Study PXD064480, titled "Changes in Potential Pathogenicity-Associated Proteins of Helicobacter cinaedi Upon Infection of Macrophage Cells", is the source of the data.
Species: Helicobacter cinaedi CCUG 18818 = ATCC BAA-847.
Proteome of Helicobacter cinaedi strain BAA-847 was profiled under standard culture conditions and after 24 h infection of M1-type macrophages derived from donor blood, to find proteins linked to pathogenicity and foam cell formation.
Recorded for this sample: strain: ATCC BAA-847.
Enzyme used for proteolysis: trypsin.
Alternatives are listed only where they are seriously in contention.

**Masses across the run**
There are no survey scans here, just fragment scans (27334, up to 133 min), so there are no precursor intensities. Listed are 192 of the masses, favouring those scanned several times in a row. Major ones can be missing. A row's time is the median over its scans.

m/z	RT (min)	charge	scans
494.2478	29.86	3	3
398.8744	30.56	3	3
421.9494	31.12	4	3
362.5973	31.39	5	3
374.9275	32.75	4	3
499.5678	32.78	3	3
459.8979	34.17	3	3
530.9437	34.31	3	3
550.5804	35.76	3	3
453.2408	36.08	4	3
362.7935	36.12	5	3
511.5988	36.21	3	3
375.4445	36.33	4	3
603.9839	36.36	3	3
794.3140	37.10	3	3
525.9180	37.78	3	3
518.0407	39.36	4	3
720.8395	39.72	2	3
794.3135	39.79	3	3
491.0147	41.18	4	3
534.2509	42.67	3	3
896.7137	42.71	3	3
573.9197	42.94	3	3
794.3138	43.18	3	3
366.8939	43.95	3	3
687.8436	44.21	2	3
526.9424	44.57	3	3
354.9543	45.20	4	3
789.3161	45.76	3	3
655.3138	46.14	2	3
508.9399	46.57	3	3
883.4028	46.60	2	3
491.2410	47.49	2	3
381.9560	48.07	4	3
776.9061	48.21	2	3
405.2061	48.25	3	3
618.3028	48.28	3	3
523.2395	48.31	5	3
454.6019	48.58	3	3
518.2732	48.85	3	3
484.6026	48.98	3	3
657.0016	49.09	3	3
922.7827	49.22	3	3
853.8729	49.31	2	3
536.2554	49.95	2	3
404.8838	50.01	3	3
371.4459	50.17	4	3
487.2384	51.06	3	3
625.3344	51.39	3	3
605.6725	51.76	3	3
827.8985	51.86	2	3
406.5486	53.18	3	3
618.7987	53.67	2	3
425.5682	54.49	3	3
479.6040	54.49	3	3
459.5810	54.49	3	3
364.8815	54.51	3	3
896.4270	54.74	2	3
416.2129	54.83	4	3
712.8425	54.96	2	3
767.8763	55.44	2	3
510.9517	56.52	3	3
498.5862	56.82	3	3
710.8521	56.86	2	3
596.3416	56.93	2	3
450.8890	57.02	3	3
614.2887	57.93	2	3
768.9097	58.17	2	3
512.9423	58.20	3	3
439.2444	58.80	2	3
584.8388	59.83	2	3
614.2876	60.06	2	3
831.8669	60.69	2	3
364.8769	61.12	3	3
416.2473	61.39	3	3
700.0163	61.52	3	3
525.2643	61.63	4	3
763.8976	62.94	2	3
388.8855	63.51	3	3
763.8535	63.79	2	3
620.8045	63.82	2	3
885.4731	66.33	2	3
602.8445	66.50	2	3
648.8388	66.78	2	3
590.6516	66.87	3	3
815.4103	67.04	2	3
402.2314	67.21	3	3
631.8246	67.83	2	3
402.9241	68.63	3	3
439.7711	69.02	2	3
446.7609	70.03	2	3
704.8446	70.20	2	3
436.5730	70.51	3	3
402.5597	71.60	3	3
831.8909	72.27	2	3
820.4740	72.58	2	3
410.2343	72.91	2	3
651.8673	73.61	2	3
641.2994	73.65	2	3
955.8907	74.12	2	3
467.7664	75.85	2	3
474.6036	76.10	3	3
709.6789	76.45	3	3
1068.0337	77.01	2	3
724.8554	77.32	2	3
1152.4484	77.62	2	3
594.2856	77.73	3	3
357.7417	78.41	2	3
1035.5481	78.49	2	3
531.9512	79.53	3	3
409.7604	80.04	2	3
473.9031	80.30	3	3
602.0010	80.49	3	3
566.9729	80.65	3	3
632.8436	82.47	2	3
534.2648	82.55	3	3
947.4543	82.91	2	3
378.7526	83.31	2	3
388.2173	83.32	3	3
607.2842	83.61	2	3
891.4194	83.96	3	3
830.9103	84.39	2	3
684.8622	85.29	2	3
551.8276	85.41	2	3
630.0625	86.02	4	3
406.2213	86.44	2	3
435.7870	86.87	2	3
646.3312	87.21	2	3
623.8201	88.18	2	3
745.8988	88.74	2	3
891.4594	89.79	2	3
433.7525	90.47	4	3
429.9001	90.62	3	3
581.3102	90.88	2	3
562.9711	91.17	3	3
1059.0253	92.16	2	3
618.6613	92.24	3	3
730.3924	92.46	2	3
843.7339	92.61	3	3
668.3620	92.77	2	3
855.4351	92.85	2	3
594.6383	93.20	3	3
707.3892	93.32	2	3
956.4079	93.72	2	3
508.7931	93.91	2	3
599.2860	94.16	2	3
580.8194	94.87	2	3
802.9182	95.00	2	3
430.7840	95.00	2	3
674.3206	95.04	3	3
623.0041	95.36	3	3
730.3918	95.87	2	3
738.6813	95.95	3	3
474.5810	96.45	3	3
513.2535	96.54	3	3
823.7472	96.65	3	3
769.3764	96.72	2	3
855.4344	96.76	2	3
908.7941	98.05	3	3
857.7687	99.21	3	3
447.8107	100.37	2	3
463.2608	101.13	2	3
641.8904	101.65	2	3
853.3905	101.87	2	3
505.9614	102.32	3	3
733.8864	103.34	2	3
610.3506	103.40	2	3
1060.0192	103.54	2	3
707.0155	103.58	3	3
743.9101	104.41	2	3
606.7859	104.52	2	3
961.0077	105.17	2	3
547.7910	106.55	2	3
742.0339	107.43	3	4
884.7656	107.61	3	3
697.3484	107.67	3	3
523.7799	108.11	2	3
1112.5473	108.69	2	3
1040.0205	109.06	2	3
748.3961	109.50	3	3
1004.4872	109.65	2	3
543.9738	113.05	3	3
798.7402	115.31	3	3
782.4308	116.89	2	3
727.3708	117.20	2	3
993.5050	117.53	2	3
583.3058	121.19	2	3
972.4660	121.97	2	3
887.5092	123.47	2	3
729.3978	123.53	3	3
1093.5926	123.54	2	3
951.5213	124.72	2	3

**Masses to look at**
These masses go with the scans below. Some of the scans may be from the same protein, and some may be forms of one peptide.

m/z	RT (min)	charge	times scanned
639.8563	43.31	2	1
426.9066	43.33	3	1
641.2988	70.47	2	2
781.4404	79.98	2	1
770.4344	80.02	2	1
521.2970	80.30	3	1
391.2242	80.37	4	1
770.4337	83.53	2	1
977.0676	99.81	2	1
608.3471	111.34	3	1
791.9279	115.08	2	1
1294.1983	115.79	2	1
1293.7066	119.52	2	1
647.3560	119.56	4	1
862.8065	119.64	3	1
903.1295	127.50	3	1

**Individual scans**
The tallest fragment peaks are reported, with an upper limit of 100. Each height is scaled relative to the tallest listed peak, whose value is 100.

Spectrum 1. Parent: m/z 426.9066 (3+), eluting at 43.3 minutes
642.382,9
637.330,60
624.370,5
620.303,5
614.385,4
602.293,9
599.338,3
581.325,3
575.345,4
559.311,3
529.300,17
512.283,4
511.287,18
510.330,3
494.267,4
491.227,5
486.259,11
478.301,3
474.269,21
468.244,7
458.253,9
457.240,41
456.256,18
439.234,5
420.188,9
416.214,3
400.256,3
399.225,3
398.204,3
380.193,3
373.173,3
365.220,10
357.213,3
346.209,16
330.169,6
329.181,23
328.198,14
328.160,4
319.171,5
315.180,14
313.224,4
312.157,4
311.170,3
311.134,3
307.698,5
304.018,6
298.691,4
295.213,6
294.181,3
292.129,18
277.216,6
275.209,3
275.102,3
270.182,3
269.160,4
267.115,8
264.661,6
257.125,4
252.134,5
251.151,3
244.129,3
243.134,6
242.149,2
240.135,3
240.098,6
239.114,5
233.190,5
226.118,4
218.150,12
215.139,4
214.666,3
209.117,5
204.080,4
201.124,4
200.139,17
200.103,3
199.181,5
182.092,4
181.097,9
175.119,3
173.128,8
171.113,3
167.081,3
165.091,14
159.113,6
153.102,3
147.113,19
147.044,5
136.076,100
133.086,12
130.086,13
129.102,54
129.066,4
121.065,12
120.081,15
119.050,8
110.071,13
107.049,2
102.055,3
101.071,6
Assigned peaks:
immonium Q	101.071
immonium E	102.055
y1-H2O	129.102
y1-NH3	130.086
immonium Y	136.076
y1	147.113
internal QA	200.103
b2	200.139
y2-NH3	201.124
internal IE-CO	215.139
y2	218.150
internal IE	243.134
internal QQ	257.125
internal YQ	292.129
b3-H2O	295.213
internal IES-H2O	312.157
b3	313.224
y5^2	319.171
internal QQA	328.160
y3-H2O	328.198
y3-NH3	329.181
internal IES	330.169
y3	346.209
internal YQQ	420.188
y4-H2O	456.256
y4-NH3	457.240
b8-H2O^2	458.253
y4	474.269
internal YQQA	491.227
b5-H2O	511.287
b5	529.300
a6	614.385
y5-NH3	620.303
b6-H2O	624.370
y5	637.330
b6	642.382
Peptide matches:
#1 AKIESIYQQAK, confident
Protein: Adenylosuccinate synthetase (purA, A0AAI8MQT1)

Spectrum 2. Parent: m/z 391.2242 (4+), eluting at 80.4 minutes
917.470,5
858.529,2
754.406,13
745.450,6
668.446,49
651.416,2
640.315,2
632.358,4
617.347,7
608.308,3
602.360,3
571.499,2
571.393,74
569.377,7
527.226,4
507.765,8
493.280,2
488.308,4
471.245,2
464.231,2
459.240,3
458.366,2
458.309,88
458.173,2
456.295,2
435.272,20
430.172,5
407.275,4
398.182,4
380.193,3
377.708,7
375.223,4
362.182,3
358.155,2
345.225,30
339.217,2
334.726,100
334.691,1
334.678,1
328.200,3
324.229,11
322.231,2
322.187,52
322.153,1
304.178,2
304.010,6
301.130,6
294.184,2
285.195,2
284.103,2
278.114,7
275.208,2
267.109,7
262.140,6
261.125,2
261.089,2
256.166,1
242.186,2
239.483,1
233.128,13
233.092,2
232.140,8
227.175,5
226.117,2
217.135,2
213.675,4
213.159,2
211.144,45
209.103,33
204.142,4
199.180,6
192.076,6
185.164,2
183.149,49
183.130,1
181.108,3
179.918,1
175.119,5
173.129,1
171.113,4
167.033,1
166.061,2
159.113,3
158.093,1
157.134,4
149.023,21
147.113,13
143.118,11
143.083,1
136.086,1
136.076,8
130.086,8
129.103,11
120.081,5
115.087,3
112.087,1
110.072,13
Assigned peaks:
immonium H	110.072
y1-H2O	129.103
y1-NH3	130.086
immonium Y	136.076
y1	147.113
a2	181.108
b2	209.103
y2	262.140
b3-H2O	304.178
b3	322.187
internal HEI-H2O	362.182
y3	375.223
y6^2	377.708
internal HEI	380.193
internal PYH	398.182
a4	407.275
internal YHE	430.172
b4	435.272
y7^2	459.240
internal EILD	471.245
y4	488.308
internal HEIL	493.280
y8^2	507.765
internal PYHE	527.226
y5	617.347
y6	754.406
y7	917.470
Peptide matches:
#1 AHIILPYHEILDK, confident
Protein: Adenylosuccinate synthetase (purA, A0AAI8MQT1)
Likely interfering peptide: IPLIIGR, charge 2, m/z 391.27; its peaks: y1 175.119, b2 211.144, y2 232.140, b3 324.229, y3 345.225, y4 458.309, y5 571.393, y6 668.446

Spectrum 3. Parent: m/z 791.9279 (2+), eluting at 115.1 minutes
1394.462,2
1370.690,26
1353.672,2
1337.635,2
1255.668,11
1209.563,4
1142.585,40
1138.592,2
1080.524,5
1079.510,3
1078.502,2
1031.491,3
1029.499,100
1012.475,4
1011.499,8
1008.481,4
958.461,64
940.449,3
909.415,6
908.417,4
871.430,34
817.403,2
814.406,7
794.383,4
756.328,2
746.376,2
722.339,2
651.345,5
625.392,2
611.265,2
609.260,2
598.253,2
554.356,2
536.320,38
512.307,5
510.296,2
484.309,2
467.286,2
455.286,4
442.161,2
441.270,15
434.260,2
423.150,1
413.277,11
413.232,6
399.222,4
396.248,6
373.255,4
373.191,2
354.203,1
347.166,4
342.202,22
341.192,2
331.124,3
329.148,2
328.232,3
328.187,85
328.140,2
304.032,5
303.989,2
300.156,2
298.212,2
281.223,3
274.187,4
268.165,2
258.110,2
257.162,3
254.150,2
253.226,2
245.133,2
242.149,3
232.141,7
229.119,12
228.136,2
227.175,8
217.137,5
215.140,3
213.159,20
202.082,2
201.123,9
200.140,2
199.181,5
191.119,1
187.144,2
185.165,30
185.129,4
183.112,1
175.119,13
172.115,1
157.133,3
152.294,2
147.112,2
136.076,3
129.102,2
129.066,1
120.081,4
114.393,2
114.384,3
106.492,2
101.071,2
Assigned peaks:
immonium Y	136.076
internal LA-CO	157.133
y1	175.119
internal LA	185.129
a2	185.165
internal LL-CO	199.181
internal DL-CO	201.123
b2	213.159
internal LL	227.175
internal DL	229.119
y2-NH3	257.162
y2	274.187
internal LLA	298.212
b3	328.187
internal DLL	342.202
y3	373.255
a4	413.277
internal SGYD	423.150
b4	441.270
internal YDY	442.161
y4	536.320
b5	554.356
b6	625.392
y5	651.345
y6	814.406
y7	871.430
y8-H2O	940.449
y8	958.461
y9-NH3	1012.475
y9	1029.499
y10	1142.585
y11	1255.668
y12-NH3	1353.672
y12	1370.690
Peptide matches:
#1 IVDLLASGYDYVVR, confident
Protein: Adenylosuccinate synthetase (purA, A0AAI8MQT1)

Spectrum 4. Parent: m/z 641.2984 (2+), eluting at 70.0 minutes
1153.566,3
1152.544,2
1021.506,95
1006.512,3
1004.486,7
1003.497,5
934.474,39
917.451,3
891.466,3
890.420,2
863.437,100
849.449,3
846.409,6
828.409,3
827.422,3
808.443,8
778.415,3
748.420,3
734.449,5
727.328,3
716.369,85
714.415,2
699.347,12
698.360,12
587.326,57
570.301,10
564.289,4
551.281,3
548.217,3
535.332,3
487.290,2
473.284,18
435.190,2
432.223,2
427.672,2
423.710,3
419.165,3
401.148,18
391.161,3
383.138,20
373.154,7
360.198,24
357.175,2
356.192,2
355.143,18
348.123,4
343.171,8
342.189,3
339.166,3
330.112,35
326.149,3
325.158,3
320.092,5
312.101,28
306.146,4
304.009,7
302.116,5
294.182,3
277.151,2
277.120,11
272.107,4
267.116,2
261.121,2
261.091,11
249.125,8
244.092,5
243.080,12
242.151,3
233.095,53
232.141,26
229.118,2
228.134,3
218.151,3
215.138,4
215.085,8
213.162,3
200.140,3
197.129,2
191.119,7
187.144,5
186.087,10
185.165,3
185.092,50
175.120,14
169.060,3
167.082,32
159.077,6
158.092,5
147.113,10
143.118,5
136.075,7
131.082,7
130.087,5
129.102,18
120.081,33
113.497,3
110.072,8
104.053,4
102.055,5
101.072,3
Assigned peaks:
immonium Q	101.072
a1	102.055
immonium M	104.053
immonium F	120.081
internal SA-CO	131.082
y1-NH3	158.092
internal SA	159.077
y1	175.120
internal QG	186.087
internal NL-CO	200.140
internal NL	228.134
y2	232.141
a2	233.095
internal LQ	242.151
b2-H2O	243.080
internal EN	244.092
internal FE-CO	249.125
b2	261.091
internal FE	277.120
internal SAF	306.146
b3-H2O	330.112
internal ENL-H2O	339.166
y3-H2O	342.189
y3-NH3	343.171
b3	348.123
internal NLQ	356.192
internal ENL	357.175
y3	360.198
internal FEN	391.161
b4-H2O	401.148
b4	419.165
y7-NH3^2	423.710
y7^2	432.223
internal SAFE	435.190
y4	473.284
b5-H2O	548.217
y5-NH3	570.301
y5	587.326
y6-H2O	698.360
y6-NH3	699.347
y6	716.369
y7-NH3	846.409
y7	863.437
y8-NH3	917.451
y8	934.474
y9-H2O	1003.497
y9-NH3	1004.486
y9	1021.506
y10	1152.544
Peptide matches:
#1 EMSAFENLQGR, confident
Protein: Adenylosuccinate synthetase (purA, A0AAI8MQT1)

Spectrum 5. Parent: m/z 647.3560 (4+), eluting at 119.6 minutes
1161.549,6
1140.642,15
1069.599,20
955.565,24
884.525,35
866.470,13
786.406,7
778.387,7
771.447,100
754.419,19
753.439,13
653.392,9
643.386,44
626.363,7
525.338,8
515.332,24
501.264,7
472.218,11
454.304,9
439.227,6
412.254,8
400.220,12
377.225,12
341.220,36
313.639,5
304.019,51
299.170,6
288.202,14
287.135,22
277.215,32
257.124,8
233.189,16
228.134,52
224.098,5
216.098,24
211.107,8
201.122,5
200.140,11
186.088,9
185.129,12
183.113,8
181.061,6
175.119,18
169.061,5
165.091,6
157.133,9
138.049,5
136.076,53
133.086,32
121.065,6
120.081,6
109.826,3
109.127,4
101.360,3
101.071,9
Assigned peaks:
immonium Q	101.071
immonium Y	136.076
internal LA-CO	157.133
y1	175.119
internal LS-H2O	183.113
internal LA	185.129
internal AN	186.088
a2	200.140
internal LS	201.122
b2-NH3	211.107
internal QS	216.098
b2	228.134
internal QQ	257.124
internal AQS	287.135
y2	288.202
internal NAI	299.170
b3	341.220
internal LAQS	400.220
internal NILA	412.254
b4	454.304
y4	515.332
b5	525.338
y5-NH3	626.363
y5	643.386
b6	653.392
y6-NH3	754.419
y6	771.447
b9-H2O	866.470
y7	884.525
y8	955.565
y9	1069.599
y10	1140.642
Peptide matches:
#1 LNILAQSGSYALSQANAIQQNILR, confident
Protein: Flagellin (flaA_1, A0AAI8MLL7)

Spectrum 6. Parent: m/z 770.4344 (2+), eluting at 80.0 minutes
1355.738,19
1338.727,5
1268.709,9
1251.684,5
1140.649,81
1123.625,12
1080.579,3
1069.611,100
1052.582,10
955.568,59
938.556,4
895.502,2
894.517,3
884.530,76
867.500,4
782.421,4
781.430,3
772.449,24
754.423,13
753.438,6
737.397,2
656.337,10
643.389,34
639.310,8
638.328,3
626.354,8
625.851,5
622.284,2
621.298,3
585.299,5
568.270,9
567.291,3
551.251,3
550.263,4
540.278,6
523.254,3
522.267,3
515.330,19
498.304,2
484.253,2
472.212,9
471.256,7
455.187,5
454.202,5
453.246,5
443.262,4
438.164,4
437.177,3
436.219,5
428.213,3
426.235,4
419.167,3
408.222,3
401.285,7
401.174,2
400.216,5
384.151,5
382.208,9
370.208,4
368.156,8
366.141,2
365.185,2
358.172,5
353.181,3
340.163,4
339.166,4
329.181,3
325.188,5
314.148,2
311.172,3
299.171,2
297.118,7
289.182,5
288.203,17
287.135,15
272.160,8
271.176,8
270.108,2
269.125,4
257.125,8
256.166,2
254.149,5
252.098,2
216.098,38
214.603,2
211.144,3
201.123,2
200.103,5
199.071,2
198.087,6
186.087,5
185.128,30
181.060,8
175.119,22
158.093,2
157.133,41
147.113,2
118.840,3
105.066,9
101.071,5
Against scan 5, this peptide measures about 1046.54 Da lighter. The peaks in common include scan 5's y1, y2, y4, y5, y7, y8, y9 and y10.
Assigned peaks:
immonium Q	101.071
a2	157.133
y1-NH3	158.093
y1	175.119
b2	185.128
internal AN	186.087
internal SQ-H2O	198.087
internal QA	200.103
internal LS	201.123
internal SQ	216.098
b3-H2O	254.149
internal QQ	257.125
internal SQA-H2O	269.125
y2-NH3	271.176
b3	272.160
internal SQA	287.135
y2	288.203
internal NAI	299.171
internal LSQ-H2O	311.172
internal QAN	314.148
internal LSQ	329.181
internal IQQ	370.208
b4-H2O	382.208
b4	400.216
y3	401.285
a5	443.262
b5-H2O	453.246
b5	471.256
internal IQQN	484.253
y4-NH3	498.304
y4	515.330
b6-H2O	567.291
b6-NH3	568.270
b6	585.299
b7-H2O	638.328
b7-NH3	639.310
y5	643.389
b7	656.337
y6-NH3	754.423
y7-NH3	867.500
y7	884.530
y8	955.568
y9-NH3	1052.582
y9	1069.611
y10-NH3	1123.625
y10	1140.649
y11-NH3	1251.684
y11	1268.709
y12	1355.738
Peptide matches:
#1 ALSQANAIQQNILR, confident
Protein: Flagellin (flaA_1, A0AAI8MLL7)

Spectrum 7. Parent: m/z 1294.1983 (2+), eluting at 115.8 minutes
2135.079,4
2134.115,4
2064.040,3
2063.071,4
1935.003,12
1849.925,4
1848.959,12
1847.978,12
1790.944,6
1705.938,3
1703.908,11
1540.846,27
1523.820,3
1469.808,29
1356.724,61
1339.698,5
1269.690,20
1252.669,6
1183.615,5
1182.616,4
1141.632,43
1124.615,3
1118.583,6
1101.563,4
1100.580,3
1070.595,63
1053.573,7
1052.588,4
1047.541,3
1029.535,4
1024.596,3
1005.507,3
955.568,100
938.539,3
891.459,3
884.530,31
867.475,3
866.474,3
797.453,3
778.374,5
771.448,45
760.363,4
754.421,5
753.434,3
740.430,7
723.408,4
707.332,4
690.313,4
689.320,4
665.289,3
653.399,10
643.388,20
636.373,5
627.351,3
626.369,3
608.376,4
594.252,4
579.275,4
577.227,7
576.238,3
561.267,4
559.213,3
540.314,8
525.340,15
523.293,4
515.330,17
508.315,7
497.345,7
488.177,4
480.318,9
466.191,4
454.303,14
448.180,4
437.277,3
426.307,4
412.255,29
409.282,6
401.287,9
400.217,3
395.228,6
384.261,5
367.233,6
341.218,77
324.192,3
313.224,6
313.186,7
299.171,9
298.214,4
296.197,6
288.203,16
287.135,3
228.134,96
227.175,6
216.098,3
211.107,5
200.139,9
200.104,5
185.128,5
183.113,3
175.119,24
Compared with scan 5, this peptide measures about 0.99 Da heavier. Shared peaks include that scan's b6, y1, y2, y4, y5, y6, y7 and y8. Moved by the same mass: scan 5's y9 to 1070.595, y10 to 1141.632.
Assigned peaks:
y1	175.119
internal LA	185.128
internal AQ	200.104
a2	200.139
b2-NH3	211.107
internal QS	216.098
internal IL	227.175
b2	228.134
internal AQS	287.135
y2	288.203
internal ILA	298.214
internal LAQ	313.186
a3	313.224
b3-NH3	324.192
b3	341.218
y3-NH3	384.261
internal LAQS	400.217
y3	401.287
internal NILA	412.255
a4	426.307
b4-NH3	437.277
b4	454.303
a5	497.345
b5-NH3	508.315
y4	515.330
b5	525.340
b6-NH3	636.373
y5	643.388
b6	653.399
b7-NH3	723.408
b7	740.430
y6-NH3	754.421
y6	771.448
b8	797.453
b9-H2O	866.474
b9-H2O M+1	867.475
y7	884.530
y8-NH3	938.539
y8	955.568
b10-H2O	1029.535
b10	1047.541
y9-NH3	1053.573
y9	1070.595
b11-H2O	1100.580
b11-NH3	1101.563
b11	1118.583
y10-NH3	1124.615
y10	1141.632
y11-NH3	1252.669
y11	1269.690
y12-NH3	1339.698
y12	1356.724
y13	1469.808
y14-NH3	1523.820
y14	1540.846
y15	1703.908
y16	1790.944
y17	1847.978
y18	1935.003
Peptide matches:
#1 LNILAQSGSYALSQAN[Deamidated]AIQQNILR, confident
Protein: Flagellin (flaA_1, A0AAI8MLL7)

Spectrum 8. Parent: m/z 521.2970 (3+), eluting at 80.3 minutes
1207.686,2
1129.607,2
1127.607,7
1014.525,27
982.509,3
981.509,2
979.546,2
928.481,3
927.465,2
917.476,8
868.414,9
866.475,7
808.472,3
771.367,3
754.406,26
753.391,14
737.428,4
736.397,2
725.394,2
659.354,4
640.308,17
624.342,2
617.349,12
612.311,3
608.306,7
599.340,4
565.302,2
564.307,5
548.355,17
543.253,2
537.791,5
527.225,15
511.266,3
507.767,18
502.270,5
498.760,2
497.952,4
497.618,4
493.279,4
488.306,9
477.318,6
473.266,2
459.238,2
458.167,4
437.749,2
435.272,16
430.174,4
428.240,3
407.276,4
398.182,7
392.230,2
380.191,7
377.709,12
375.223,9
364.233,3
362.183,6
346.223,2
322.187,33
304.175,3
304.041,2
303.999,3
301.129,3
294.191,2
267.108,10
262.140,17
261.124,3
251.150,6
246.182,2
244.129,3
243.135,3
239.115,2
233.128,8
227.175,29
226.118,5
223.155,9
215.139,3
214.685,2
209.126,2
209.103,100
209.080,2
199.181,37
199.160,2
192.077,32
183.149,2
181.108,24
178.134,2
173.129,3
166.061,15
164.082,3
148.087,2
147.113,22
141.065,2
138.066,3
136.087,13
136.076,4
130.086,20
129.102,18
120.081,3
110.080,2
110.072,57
The same neutral mass as scan 2, at another charge and at about the same time. Recurring here: that scan's y3, y4, y5, y6, y6^2, y7, y7^2 and y8^2.
Assigned peaks:
immonium H	110.072
y1-H2O	129.102
y1-NH3	130.086
immonium Y	136.076
y1	147.113
a2	181.108
internal II-CO	199.181
b2	209.103
internal EI-CO	215.139
internal HI-CO	223.155
internal II	227.175
internal PY-CO	233.128
internal HE-CO	239.115
internal EI	243.135
y2-H2O	244.129
internal HI	251.150
internal PY	261.124
y2	262.140
internal HE	267.108
a3	294.191
internal YH	301.129
b3-H2O	304.175
b3	322.187
internal HEI-H2O	362.183
internal HII	364.233
y3	375.223
y6^2	377.709
internal HEI	380.191
internal PYH	398.182
a4	407.276
internal YHE	430.174
b4	435.272
y7^2	459.238
b8^2	473.266
internal HIIL	477.318
y4	488.306
internal HEIL	493.279
y12^3	497.618
y12^3 M+1	497.952
y8-H2O^2	498.760
y8^2	507.767
internal LPYH	511.266
internal PYHE	527.225
b9^2	537.791
internal YHEI	543.253
b5	548.355
y9^2	564.307
y5-H2O	599.340
y5	617.349
internal PYHEI	640.308
y6-H2O	736.397
internal PYHEIL	753.391
y6	754.406
b7	808.472
y7	917.476
y8	1014.525
y9	1127.607
Peptide matches:
#1 AHIILPYHEILDK, confident
Protein: Adenylosuccinate synthetase (purA, A0AAI8MQT1)

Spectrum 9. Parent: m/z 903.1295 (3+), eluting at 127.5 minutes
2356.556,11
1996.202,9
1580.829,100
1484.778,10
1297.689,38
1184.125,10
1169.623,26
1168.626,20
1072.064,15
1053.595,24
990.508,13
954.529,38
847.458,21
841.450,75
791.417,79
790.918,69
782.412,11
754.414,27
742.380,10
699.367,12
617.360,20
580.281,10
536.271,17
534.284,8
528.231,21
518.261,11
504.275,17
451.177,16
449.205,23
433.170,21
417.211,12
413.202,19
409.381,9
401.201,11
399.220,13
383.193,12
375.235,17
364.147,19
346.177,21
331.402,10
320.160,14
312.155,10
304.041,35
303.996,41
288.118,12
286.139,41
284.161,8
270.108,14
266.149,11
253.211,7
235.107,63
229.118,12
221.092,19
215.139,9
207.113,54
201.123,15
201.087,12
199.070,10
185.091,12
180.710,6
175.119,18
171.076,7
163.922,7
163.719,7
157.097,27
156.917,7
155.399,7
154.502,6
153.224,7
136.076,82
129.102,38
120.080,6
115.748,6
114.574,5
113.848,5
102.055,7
Assigned peaks:
immonium E	102.055
internal GV-CO	129.102
immonium Y	136.076
internal GV	157.097
y1	175.119
internal PS	185.091
internal AE	201.087
internal SL	201.123
a2	207.113
internal YG	221.092
internal VE	229.118
b2	235.107
internal PSV-H2O	266.149
internal AES-H2O	270.108
internal PSV	284.161
internal GVE	286.139
internal AES	288.118
internal YGV	320.160
b3	364.147
y3	375.235
internal GVEL	399.220
internal AESL	401.201
internal PSVE	413.202
b4-H2O	433.170
internal YGVE	449.205
b4	451.177
y4	504.275
internal PSVED	528.231
y5	617.360
y13^2	742.380
y6	754.414
y14-NH3^2	782.412
y14^2	790.918
y14^2 M+1	791.417
y7	841.450
y15^2	847.458
y8	954.529
y9	1053.595
y10	1168.626
y10 M+1	1169.623
y11	1297.689
y14	1580.829
Peptide matches:
#1 YAESLYGVELPSVEDVISHLESLR isolated at M+2, confident
Protein: Adenylosuccinate synthetase (purA, A0AAI8MQT1)

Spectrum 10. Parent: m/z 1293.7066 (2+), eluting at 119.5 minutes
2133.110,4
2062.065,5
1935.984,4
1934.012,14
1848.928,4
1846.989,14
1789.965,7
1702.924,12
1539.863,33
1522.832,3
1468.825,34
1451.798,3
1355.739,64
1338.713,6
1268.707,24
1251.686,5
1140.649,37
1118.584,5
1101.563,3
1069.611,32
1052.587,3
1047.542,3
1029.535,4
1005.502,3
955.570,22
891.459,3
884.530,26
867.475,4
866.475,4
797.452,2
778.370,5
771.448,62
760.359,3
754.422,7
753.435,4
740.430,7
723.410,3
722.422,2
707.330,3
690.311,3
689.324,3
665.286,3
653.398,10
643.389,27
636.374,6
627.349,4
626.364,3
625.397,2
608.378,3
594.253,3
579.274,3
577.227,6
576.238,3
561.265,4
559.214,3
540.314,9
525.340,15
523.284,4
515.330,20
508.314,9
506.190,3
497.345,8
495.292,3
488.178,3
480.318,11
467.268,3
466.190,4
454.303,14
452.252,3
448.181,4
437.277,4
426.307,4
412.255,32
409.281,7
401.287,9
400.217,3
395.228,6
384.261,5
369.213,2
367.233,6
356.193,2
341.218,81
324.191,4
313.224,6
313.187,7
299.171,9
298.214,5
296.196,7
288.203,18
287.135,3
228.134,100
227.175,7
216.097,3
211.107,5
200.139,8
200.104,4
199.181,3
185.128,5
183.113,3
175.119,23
The same neutral mass as scan 5, in a different charge state and at about the same time. The peaks in common include that scan's y2, y4, y5, y6, y7, y8, y9 and y10.
Assigned peaks:
y1	175.119
internal LA	185.128
internal IL-CO	199.181
internal AQ	200.104
a2	200.139
b2-NH3	211.107
internal QS	216.097
internal IL	227.175
b2	228.134
internal AQS	287.135
y2	288.203
internal ILA	298.214
internal NAI	299.171
internal LAQ	313.187
a3	313.224
b3-NH3	324.191
b3	341.218
internal QNI	356.193
y3-NH3	384.261
internal LAQS	400.217
y3	401.287
internal NILA	412.255
a4	426.307
b4-NH3	437.277
b4	454.303
a5	497.345
b5-NH3	508.314
y4	515.330
b5	525.340
y5-NH3	626.364
b6-NH3	636.374
y5	643.389
b6	653.398
b7-H2O	722.422
b7-NH3	723.410
b7	740.430
y6-NH3	754.422
y6	771.448
b8	797.452
b9-H2O	866.475
b9-H2O M+1	867.475
y7	884.530
y8	955.570
b10-H2O	1029.535
b10	1047.542
y9-NH3	1052.587
y9	1069.611
b11-NH3	1101.563
b11	1118.584
y10	1140.649
y11-NH3	1251.686
y11	1268.707
y12-NH3	1338.713
y12	1355.739
y13-NH3	1451.798
y13	1468.825
y14-NH3	1522.832
y14	1539.863
y15	1702.924
y16	1789.965
y17	1846.989
y18	1934.012
y19	2062.065
y20	2133.110
Peptide matches:
#1 LNILAQSGSYALSQANAIQQNILR, confident
Protein: Flagellin (flaA_1, A0AAI8MLL7)

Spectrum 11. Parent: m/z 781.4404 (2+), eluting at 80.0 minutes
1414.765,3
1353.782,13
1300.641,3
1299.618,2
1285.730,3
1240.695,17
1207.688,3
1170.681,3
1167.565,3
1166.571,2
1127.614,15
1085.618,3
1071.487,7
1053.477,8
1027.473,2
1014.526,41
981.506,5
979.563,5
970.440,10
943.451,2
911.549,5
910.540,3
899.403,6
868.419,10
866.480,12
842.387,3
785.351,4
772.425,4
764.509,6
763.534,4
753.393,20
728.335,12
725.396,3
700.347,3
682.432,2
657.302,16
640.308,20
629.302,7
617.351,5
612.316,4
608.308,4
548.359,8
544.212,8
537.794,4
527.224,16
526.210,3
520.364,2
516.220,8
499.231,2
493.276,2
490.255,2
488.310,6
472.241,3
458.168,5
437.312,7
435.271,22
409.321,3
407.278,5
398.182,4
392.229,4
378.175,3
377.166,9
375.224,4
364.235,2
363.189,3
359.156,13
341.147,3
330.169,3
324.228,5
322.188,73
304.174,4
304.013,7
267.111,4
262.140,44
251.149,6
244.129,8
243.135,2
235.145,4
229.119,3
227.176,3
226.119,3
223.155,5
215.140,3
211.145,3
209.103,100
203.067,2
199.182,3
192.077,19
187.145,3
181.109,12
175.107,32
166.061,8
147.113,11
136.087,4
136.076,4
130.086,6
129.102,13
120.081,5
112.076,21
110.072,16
The same neutral mass as scan 2, in a different charge state and at about the same time. Shared peaks include scan 2's b2, b3, b4, y1, y2, y3, y4 and y5.
Assigned peaks:
immonium H	110.072
y1-H2O	129.102
y1-NH3	130.086
immonium Y	136.076
y1	147.113
a2	181.109
internal II-CO	199.182
b2	209.103
internal LP	211.145
internal EI-CO	215.140
internal HI-CO	223.155
internal II	227.176
internal LD	229.119
internal EI	243.135
y2-H2O	244.129
internal HI	251.149
y2	262.140
internal HE	267.111
b3-H2O	304.174
b3	322.188
internal ILP	324.228
internal HII	364.235
y3	375.224
internal PYH	398.182
a4	407.278
b4	435.271
internal IILP	437.312
y4	488.310
internal HEIL	493.276
a5	520.364
internal PYHE	527.224
b9^2	537.794
b5	548.359
y5	617.351
internal PYHEI	640.308
internal PYHEIL	753.393
y8	1014.526
y9	1127.614
y10	1240.695
y11	1353.782
Peptide matches:
#1 AHIILPYHEILDK, confident
Protein: Adenylosuccinate synthetase (purA, A0AAI8MQT1)

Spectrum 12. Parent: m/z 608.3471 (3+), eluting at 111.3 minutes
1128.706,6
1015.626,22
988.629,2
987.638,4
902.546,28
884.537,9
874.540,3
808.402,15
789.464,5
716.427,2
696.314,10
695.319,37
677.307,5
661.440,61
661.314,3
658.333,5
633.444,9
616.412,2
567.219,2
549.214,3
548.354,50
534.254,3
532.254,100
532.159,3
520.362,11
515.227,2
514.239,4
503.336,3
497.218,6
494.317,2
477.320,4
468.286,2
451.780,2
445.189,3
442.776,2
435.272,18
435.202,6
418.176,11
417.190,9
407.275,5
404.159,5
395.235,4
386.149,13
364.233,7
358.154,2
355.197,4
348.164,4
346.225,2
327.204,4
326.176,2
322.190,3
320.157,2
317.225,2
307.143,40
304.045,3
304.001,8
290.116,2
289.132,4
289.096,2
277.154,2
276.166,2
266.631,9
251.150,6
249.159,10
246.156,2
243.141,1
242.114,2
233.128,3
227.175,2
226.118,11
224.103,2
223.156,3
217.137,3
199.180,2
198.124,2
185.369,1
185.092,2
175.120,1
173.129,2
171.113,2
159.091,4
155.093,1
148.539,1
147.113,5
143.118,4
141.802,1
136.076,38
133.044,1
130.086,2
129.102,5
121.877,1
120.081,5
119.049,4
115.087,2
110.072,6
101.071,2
Assigned peaks:
immonium Q	101.071
immonium H	110.072
y1-H2O	129.102
y1-NH3	130.086
immonium C(cam)	133.044
immonium Y	136.076
internal GI-CO	143.118
y1	147.113
internal GI	171.113
internal PS	185.092
internal PQ-CO	198.124
internal LL-CO	199.180
internal LH-CO	223.156
internal PSG-H2O	224.103
internal PQ	226.118
internal LL	227.175
internal PSG	242.114
internal LY-CO	249.159
internal LH	251.150
y4^2	266.631
internal LY	277.154
internal QC[Carbamidomethyl]	289.096
y2-H2O	289.132
y2-NH3	290.116
y2	307.143
internal ALH	322.190
y5^2	348.164
internal LPSG	355.197
internal LHL	364.233
internal PQC[Carbamidomethyl]	386.149
a4	407.275
y3-H2O	417.190
y3-NH3	418.176
y3	435.202
b4	435.272
b9-H2O^2	442.776
b9^2	451.780
internal LHLL	477.320
y4-NH3	515.227
a5	520.362
y4	532.254
b5	548.354
internal YPQC[Carbamidomethyl]	549.214
a6	633.444
b6	661.440
y5	695.319
y6	808.402
b9-H2O	884.537
b9	902.546
a10	987.638
b10	1015.626
b11	1128.706
Peptide matches:
#1 IALHLLPSGILYPQC[Carbamidomethyl]K, confident
Protein: Adenylosuccinate synthetase (purA, A0AAI8MQT1)

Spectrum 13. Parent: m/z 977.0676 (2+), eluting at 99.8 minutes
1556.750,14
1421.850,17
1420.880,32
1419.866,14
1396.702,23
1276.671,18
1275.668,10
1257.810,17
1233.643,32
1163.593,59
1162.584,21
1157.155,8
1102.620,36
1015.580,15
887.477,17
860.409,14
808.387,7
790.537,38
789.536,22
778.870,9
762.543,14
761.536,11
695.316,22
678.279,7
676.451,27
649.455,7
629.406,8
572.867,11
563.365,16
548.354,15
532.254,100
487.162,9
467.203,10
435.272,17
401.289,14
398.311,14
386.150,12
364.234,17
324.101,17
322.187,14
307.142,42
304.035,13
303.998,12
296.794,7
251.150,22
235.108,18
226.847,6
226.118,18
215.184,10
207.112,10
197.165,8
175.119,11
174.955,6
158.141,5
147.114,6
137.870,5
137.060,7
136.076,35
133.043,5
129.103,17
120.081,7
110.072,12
Assigned peaks:
immonium H	110.072
y1-H2O	129.103
immonium C(cam)	133.043
immonium Y	136.076
y1	147.114
y2	307.142
internal ALH	322.187
internal LHL	364.234
internal PQC[Carbamidomethyl]	386.150
internal IALH	435.272
y4	532.254
b5	563.365
b6	676.451
y5-NH3	678.279
y5	695.316
a7	761.536
a7 M+1	762.543
b7	789.536
b7 M+1	790.537
y6	808.387
y10	1162.584
y10 M+1	1163.593
y11	1275.668
y11 M+1	1276.671
b13	1419.866
b13 M+1	1420.880
Peptide matches:
#1 KIALHLLPSGILYPQC[Carbamidomethyl]K isolated at M+2, confident
Protein: Adenylosuccinate synthetase (purA, A0AAI8MQT1)

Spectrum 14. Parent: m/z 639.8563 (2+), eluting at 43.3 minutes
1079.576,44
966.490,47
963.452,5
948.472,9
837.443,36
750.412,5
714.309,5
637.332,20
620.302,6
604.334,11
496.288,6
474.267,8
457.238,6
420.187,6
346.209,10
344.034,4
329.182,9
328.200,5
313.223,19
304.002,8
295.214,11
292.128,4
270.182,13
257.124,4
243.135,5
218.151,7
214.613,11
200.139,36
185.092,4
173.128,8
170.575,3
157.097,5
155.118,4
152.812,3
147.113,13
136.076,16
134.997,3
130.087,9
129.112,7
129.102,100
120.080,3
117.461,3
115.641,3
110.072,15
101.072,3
The same neutral mass as scan 1, at another charge and at about the same time. Recurring here: scan 1's b2, b3, y1, y2, y3, y4 and y5.
Assigned peaks:
immonium Q	101.072
y1-H2O	129.102
y1-NH3	130.087
immonium Y	136.076
y1	147.113
b2	200.139
y2	218.151
internal IE	243.135
internal QQ	257.124
internal YQ	292.128
b3-H2O	295.214
b3	313.223
y3-H2O	328.200
y3-NH3	329.182
y3	346.209
internal YQQ	420.187
y4-NH3	457.238
y4	474.267
y10^2	604.334
y5-NH3	620.302
y5	637.332
y6	750.412
y7	837.443
y8-H2O	948.472
y8	966.490
y9	1079.576
Peptide matches:
#1 AKIESIYQQAK, confident
Protein: Adenylosuccinate synthetase (purA, A0AAI8MQT1)

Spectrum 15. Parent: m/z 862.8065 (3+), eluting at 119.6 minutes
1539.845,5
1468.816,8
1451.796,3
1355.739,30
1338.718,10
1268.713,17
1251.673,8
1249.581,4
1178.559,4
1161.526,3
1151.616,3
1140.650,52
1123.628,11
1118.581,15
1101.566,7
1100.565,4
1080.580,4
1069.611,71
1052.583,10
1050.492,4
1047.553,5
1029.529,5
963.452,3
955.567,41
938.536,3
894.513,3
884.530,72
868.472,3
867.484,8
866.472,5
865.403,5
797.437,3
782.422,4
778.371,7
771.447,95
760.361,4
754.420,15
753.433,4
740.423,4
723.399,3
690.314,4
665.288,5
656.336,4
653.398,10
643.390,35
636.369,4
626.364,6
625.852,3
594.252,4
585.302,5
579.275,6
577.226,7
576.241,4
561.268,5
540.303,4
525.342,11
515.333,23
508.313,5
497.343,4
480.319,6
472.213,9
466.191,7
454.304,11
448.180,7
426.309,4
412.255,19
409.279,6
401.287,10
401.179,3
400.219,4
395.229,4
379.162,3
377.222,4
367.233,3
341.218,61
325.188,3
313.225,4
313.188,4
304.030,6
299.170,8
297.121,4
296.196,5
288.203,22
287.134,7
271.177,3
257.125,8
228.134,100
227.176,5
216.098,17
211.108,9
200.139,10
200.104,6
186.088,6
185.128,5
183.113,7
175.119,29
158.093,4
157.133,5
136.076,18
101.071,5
The same neutral mass as scan 10, at another charge and at about the same time. Shared peaks include scan 10's y7, y8, y9, y10, y11, y12, y13 and y14.
Assigned peaks:
immonium Q	101.071
immonium Y	136.076
internal LA-CO	157.133
y1-NH3	158.093
y1	175.119
internal LA	185.128
internal AN	186.088
internal AQ	200.104
a2	200.139
b2-NH3	211.108
internal QS	216.098
internal IL	227.176
b2	228.134
internal QQ	257.125
y2-NH3	271.177
internal AQS	287.134
y2	288.203
internal NAI	299.170
internal LAQ	313.188
a3	313.225
b3	341.218
internal GSYA	379.162
internal LAQS	400.219
internal SQAN	401.179
y3	401.287
internal NILA	412.255
a4	426.309
b4	454.304
a5	497.343
b5-NH3	508.313
y4	515.333
b5	525.342
y5-NH3	626.364
b6-NH3	636.369
y5	643.390
b6	653.398
b7-NH3	723.399
b7	740.423
y6-NH3	754.420
y6	771.447
b9-H2O	866.472
y7	884.530
y8-NH3	938.536
y8	955.567
b10-H2O	1029.529
b10	1047.553
y9-NH3	1052.583
y9	1069.611
b11-H2O	1100.565
b11-NH3	1101.566
b11	1118.581
y10-NH3	1123.628
y10	1140.650
y11-NH3	1251.673
y11	1268.713
y12-NH3	1338.718
y12	1355.739
y13-NH3	1451.796
y13	1468.816
y14	1539.845
Peptide matches:
#1 LNILAQSGSYALSQANAIQQNILR, confident
Protein: Flagellin (flaA_1, A0AAI8MLL7)

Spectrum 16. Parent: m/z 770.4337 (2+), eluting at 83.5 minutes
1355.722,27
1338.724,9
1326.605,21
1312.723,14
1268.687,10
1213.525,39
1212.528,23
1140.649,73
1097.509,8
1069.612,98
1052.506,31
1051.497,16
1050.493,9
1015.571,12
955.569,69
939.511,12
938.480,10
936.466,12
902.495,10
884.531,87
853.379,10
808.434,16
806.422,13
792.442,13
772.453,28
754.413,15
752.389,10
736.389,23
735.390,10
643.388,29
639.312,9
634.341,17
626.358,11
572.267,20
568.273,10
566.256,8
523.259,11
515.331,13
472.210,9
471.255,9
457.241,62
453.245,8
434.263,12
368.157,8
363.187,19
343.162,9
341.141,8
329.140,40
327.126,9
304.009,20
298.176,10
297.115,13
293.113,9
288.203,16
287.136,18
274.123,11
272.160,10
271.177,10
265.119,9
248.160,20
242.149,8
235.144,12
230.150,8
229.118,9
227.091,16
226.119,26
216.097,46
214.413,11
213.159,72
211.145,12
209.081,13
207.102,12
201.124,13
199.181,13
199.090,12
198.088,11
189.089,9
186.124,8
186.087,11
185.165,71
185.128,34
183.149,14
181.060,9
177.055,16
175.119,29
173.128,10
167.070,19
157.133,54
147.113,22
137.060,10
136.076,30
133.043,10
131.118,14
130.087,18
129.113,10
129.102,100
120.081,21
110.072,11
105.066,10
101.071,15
Same precursor as scan 6, but 4 min later. Shared peaks include that scan's y1, y2, y4, y5, y7, y8, y9 and y10.
Assigned peaks:
immonium Q	101.071
immonium R	129.113
a2	157.133
y1	175.119
b2	185.128
y2-NH3	271.177
b3	272.160
internal SQA	287.136
y2	288.203
b5-H2O	453.245
b5	471.255
y4	515.331
b6-NH3	568.273
y5-NH3	626.358
b7-NH3	639.312
y5	643.388
b8-NH3	752.389
y6-NH3	754.413
y7	884.531
y8	955.569
y9	1069.612
y10	1140.649
y12-NH3	1338.724
Peptide matches:
#1 ALSQANAIQQNILR, confident
Protein: Flagellin (flaA_1, A0AAI8MLL7)

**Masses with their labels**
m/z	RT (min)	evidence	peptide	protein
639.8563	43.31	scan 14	AKIESIYQQAK	purA
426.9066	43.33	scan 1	AKIESIYQQAK	purA
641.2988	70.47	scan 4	EMSAFENLQGR	purA
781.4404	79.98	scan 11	AHIILPYHEILDK	purA
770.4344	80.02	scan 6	ALSQANAIQQNILR	Flagellin (A0AAI8MLL7)
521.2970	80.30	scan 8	AHIILPYHEILDK	purA
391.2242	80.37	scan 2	AHIILPYHEILDK	purA
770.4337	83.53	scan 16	ALSQANAIQQNILR	Flagellin (A0AAI8MLL7)
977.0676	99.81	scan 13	KIALHLLPSGILYPQC[Carbamidomethyl]K isolated at M+2	purA
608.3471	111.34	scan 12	IALHLLPSGILYPQC[Carbamidomethyl]K	purA
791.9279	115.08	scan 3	IVDLLASGYDYVVR	purA
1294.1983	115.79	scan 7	LNILAQSGSYALSQAN[Deamidated]AIQQNILR	Flagellin (A0AAI8MLL7)
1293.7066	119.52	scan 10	LNILAQSGSYALSQANAIQQNILR	Flagellin (A0AAI8MLL7)
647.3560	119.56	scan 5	LNILAQSGSYALSQANAIQQNILR	Flagellin (A0AAI8MLL7)
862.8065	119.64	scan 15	LNILAQSGSYALSQANAIQQNILR	Flagellin (A0AAI8MLL7)
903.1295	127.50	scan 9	YAESLYGVELPSVEDVISHLESLR isolated at M+2	purA

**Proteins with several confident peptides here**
- Scans 1, 2, 3, 4, 8, 9, 11, 12, 13 and 14: 7 peptides of Adenylosuccinate synthetase (purA, A0AAI8MQT1). These scans cover residues 18-31, 48-64, 81-91, 98-110 and 154-188 of its 414 residues.
- Scans 5, 6, 7, 10, 15 and 16: 2 peptides of Flagellin (flaA_1, A0AAI8MLL7). These scans cover residues 481-504 of its 507 residues.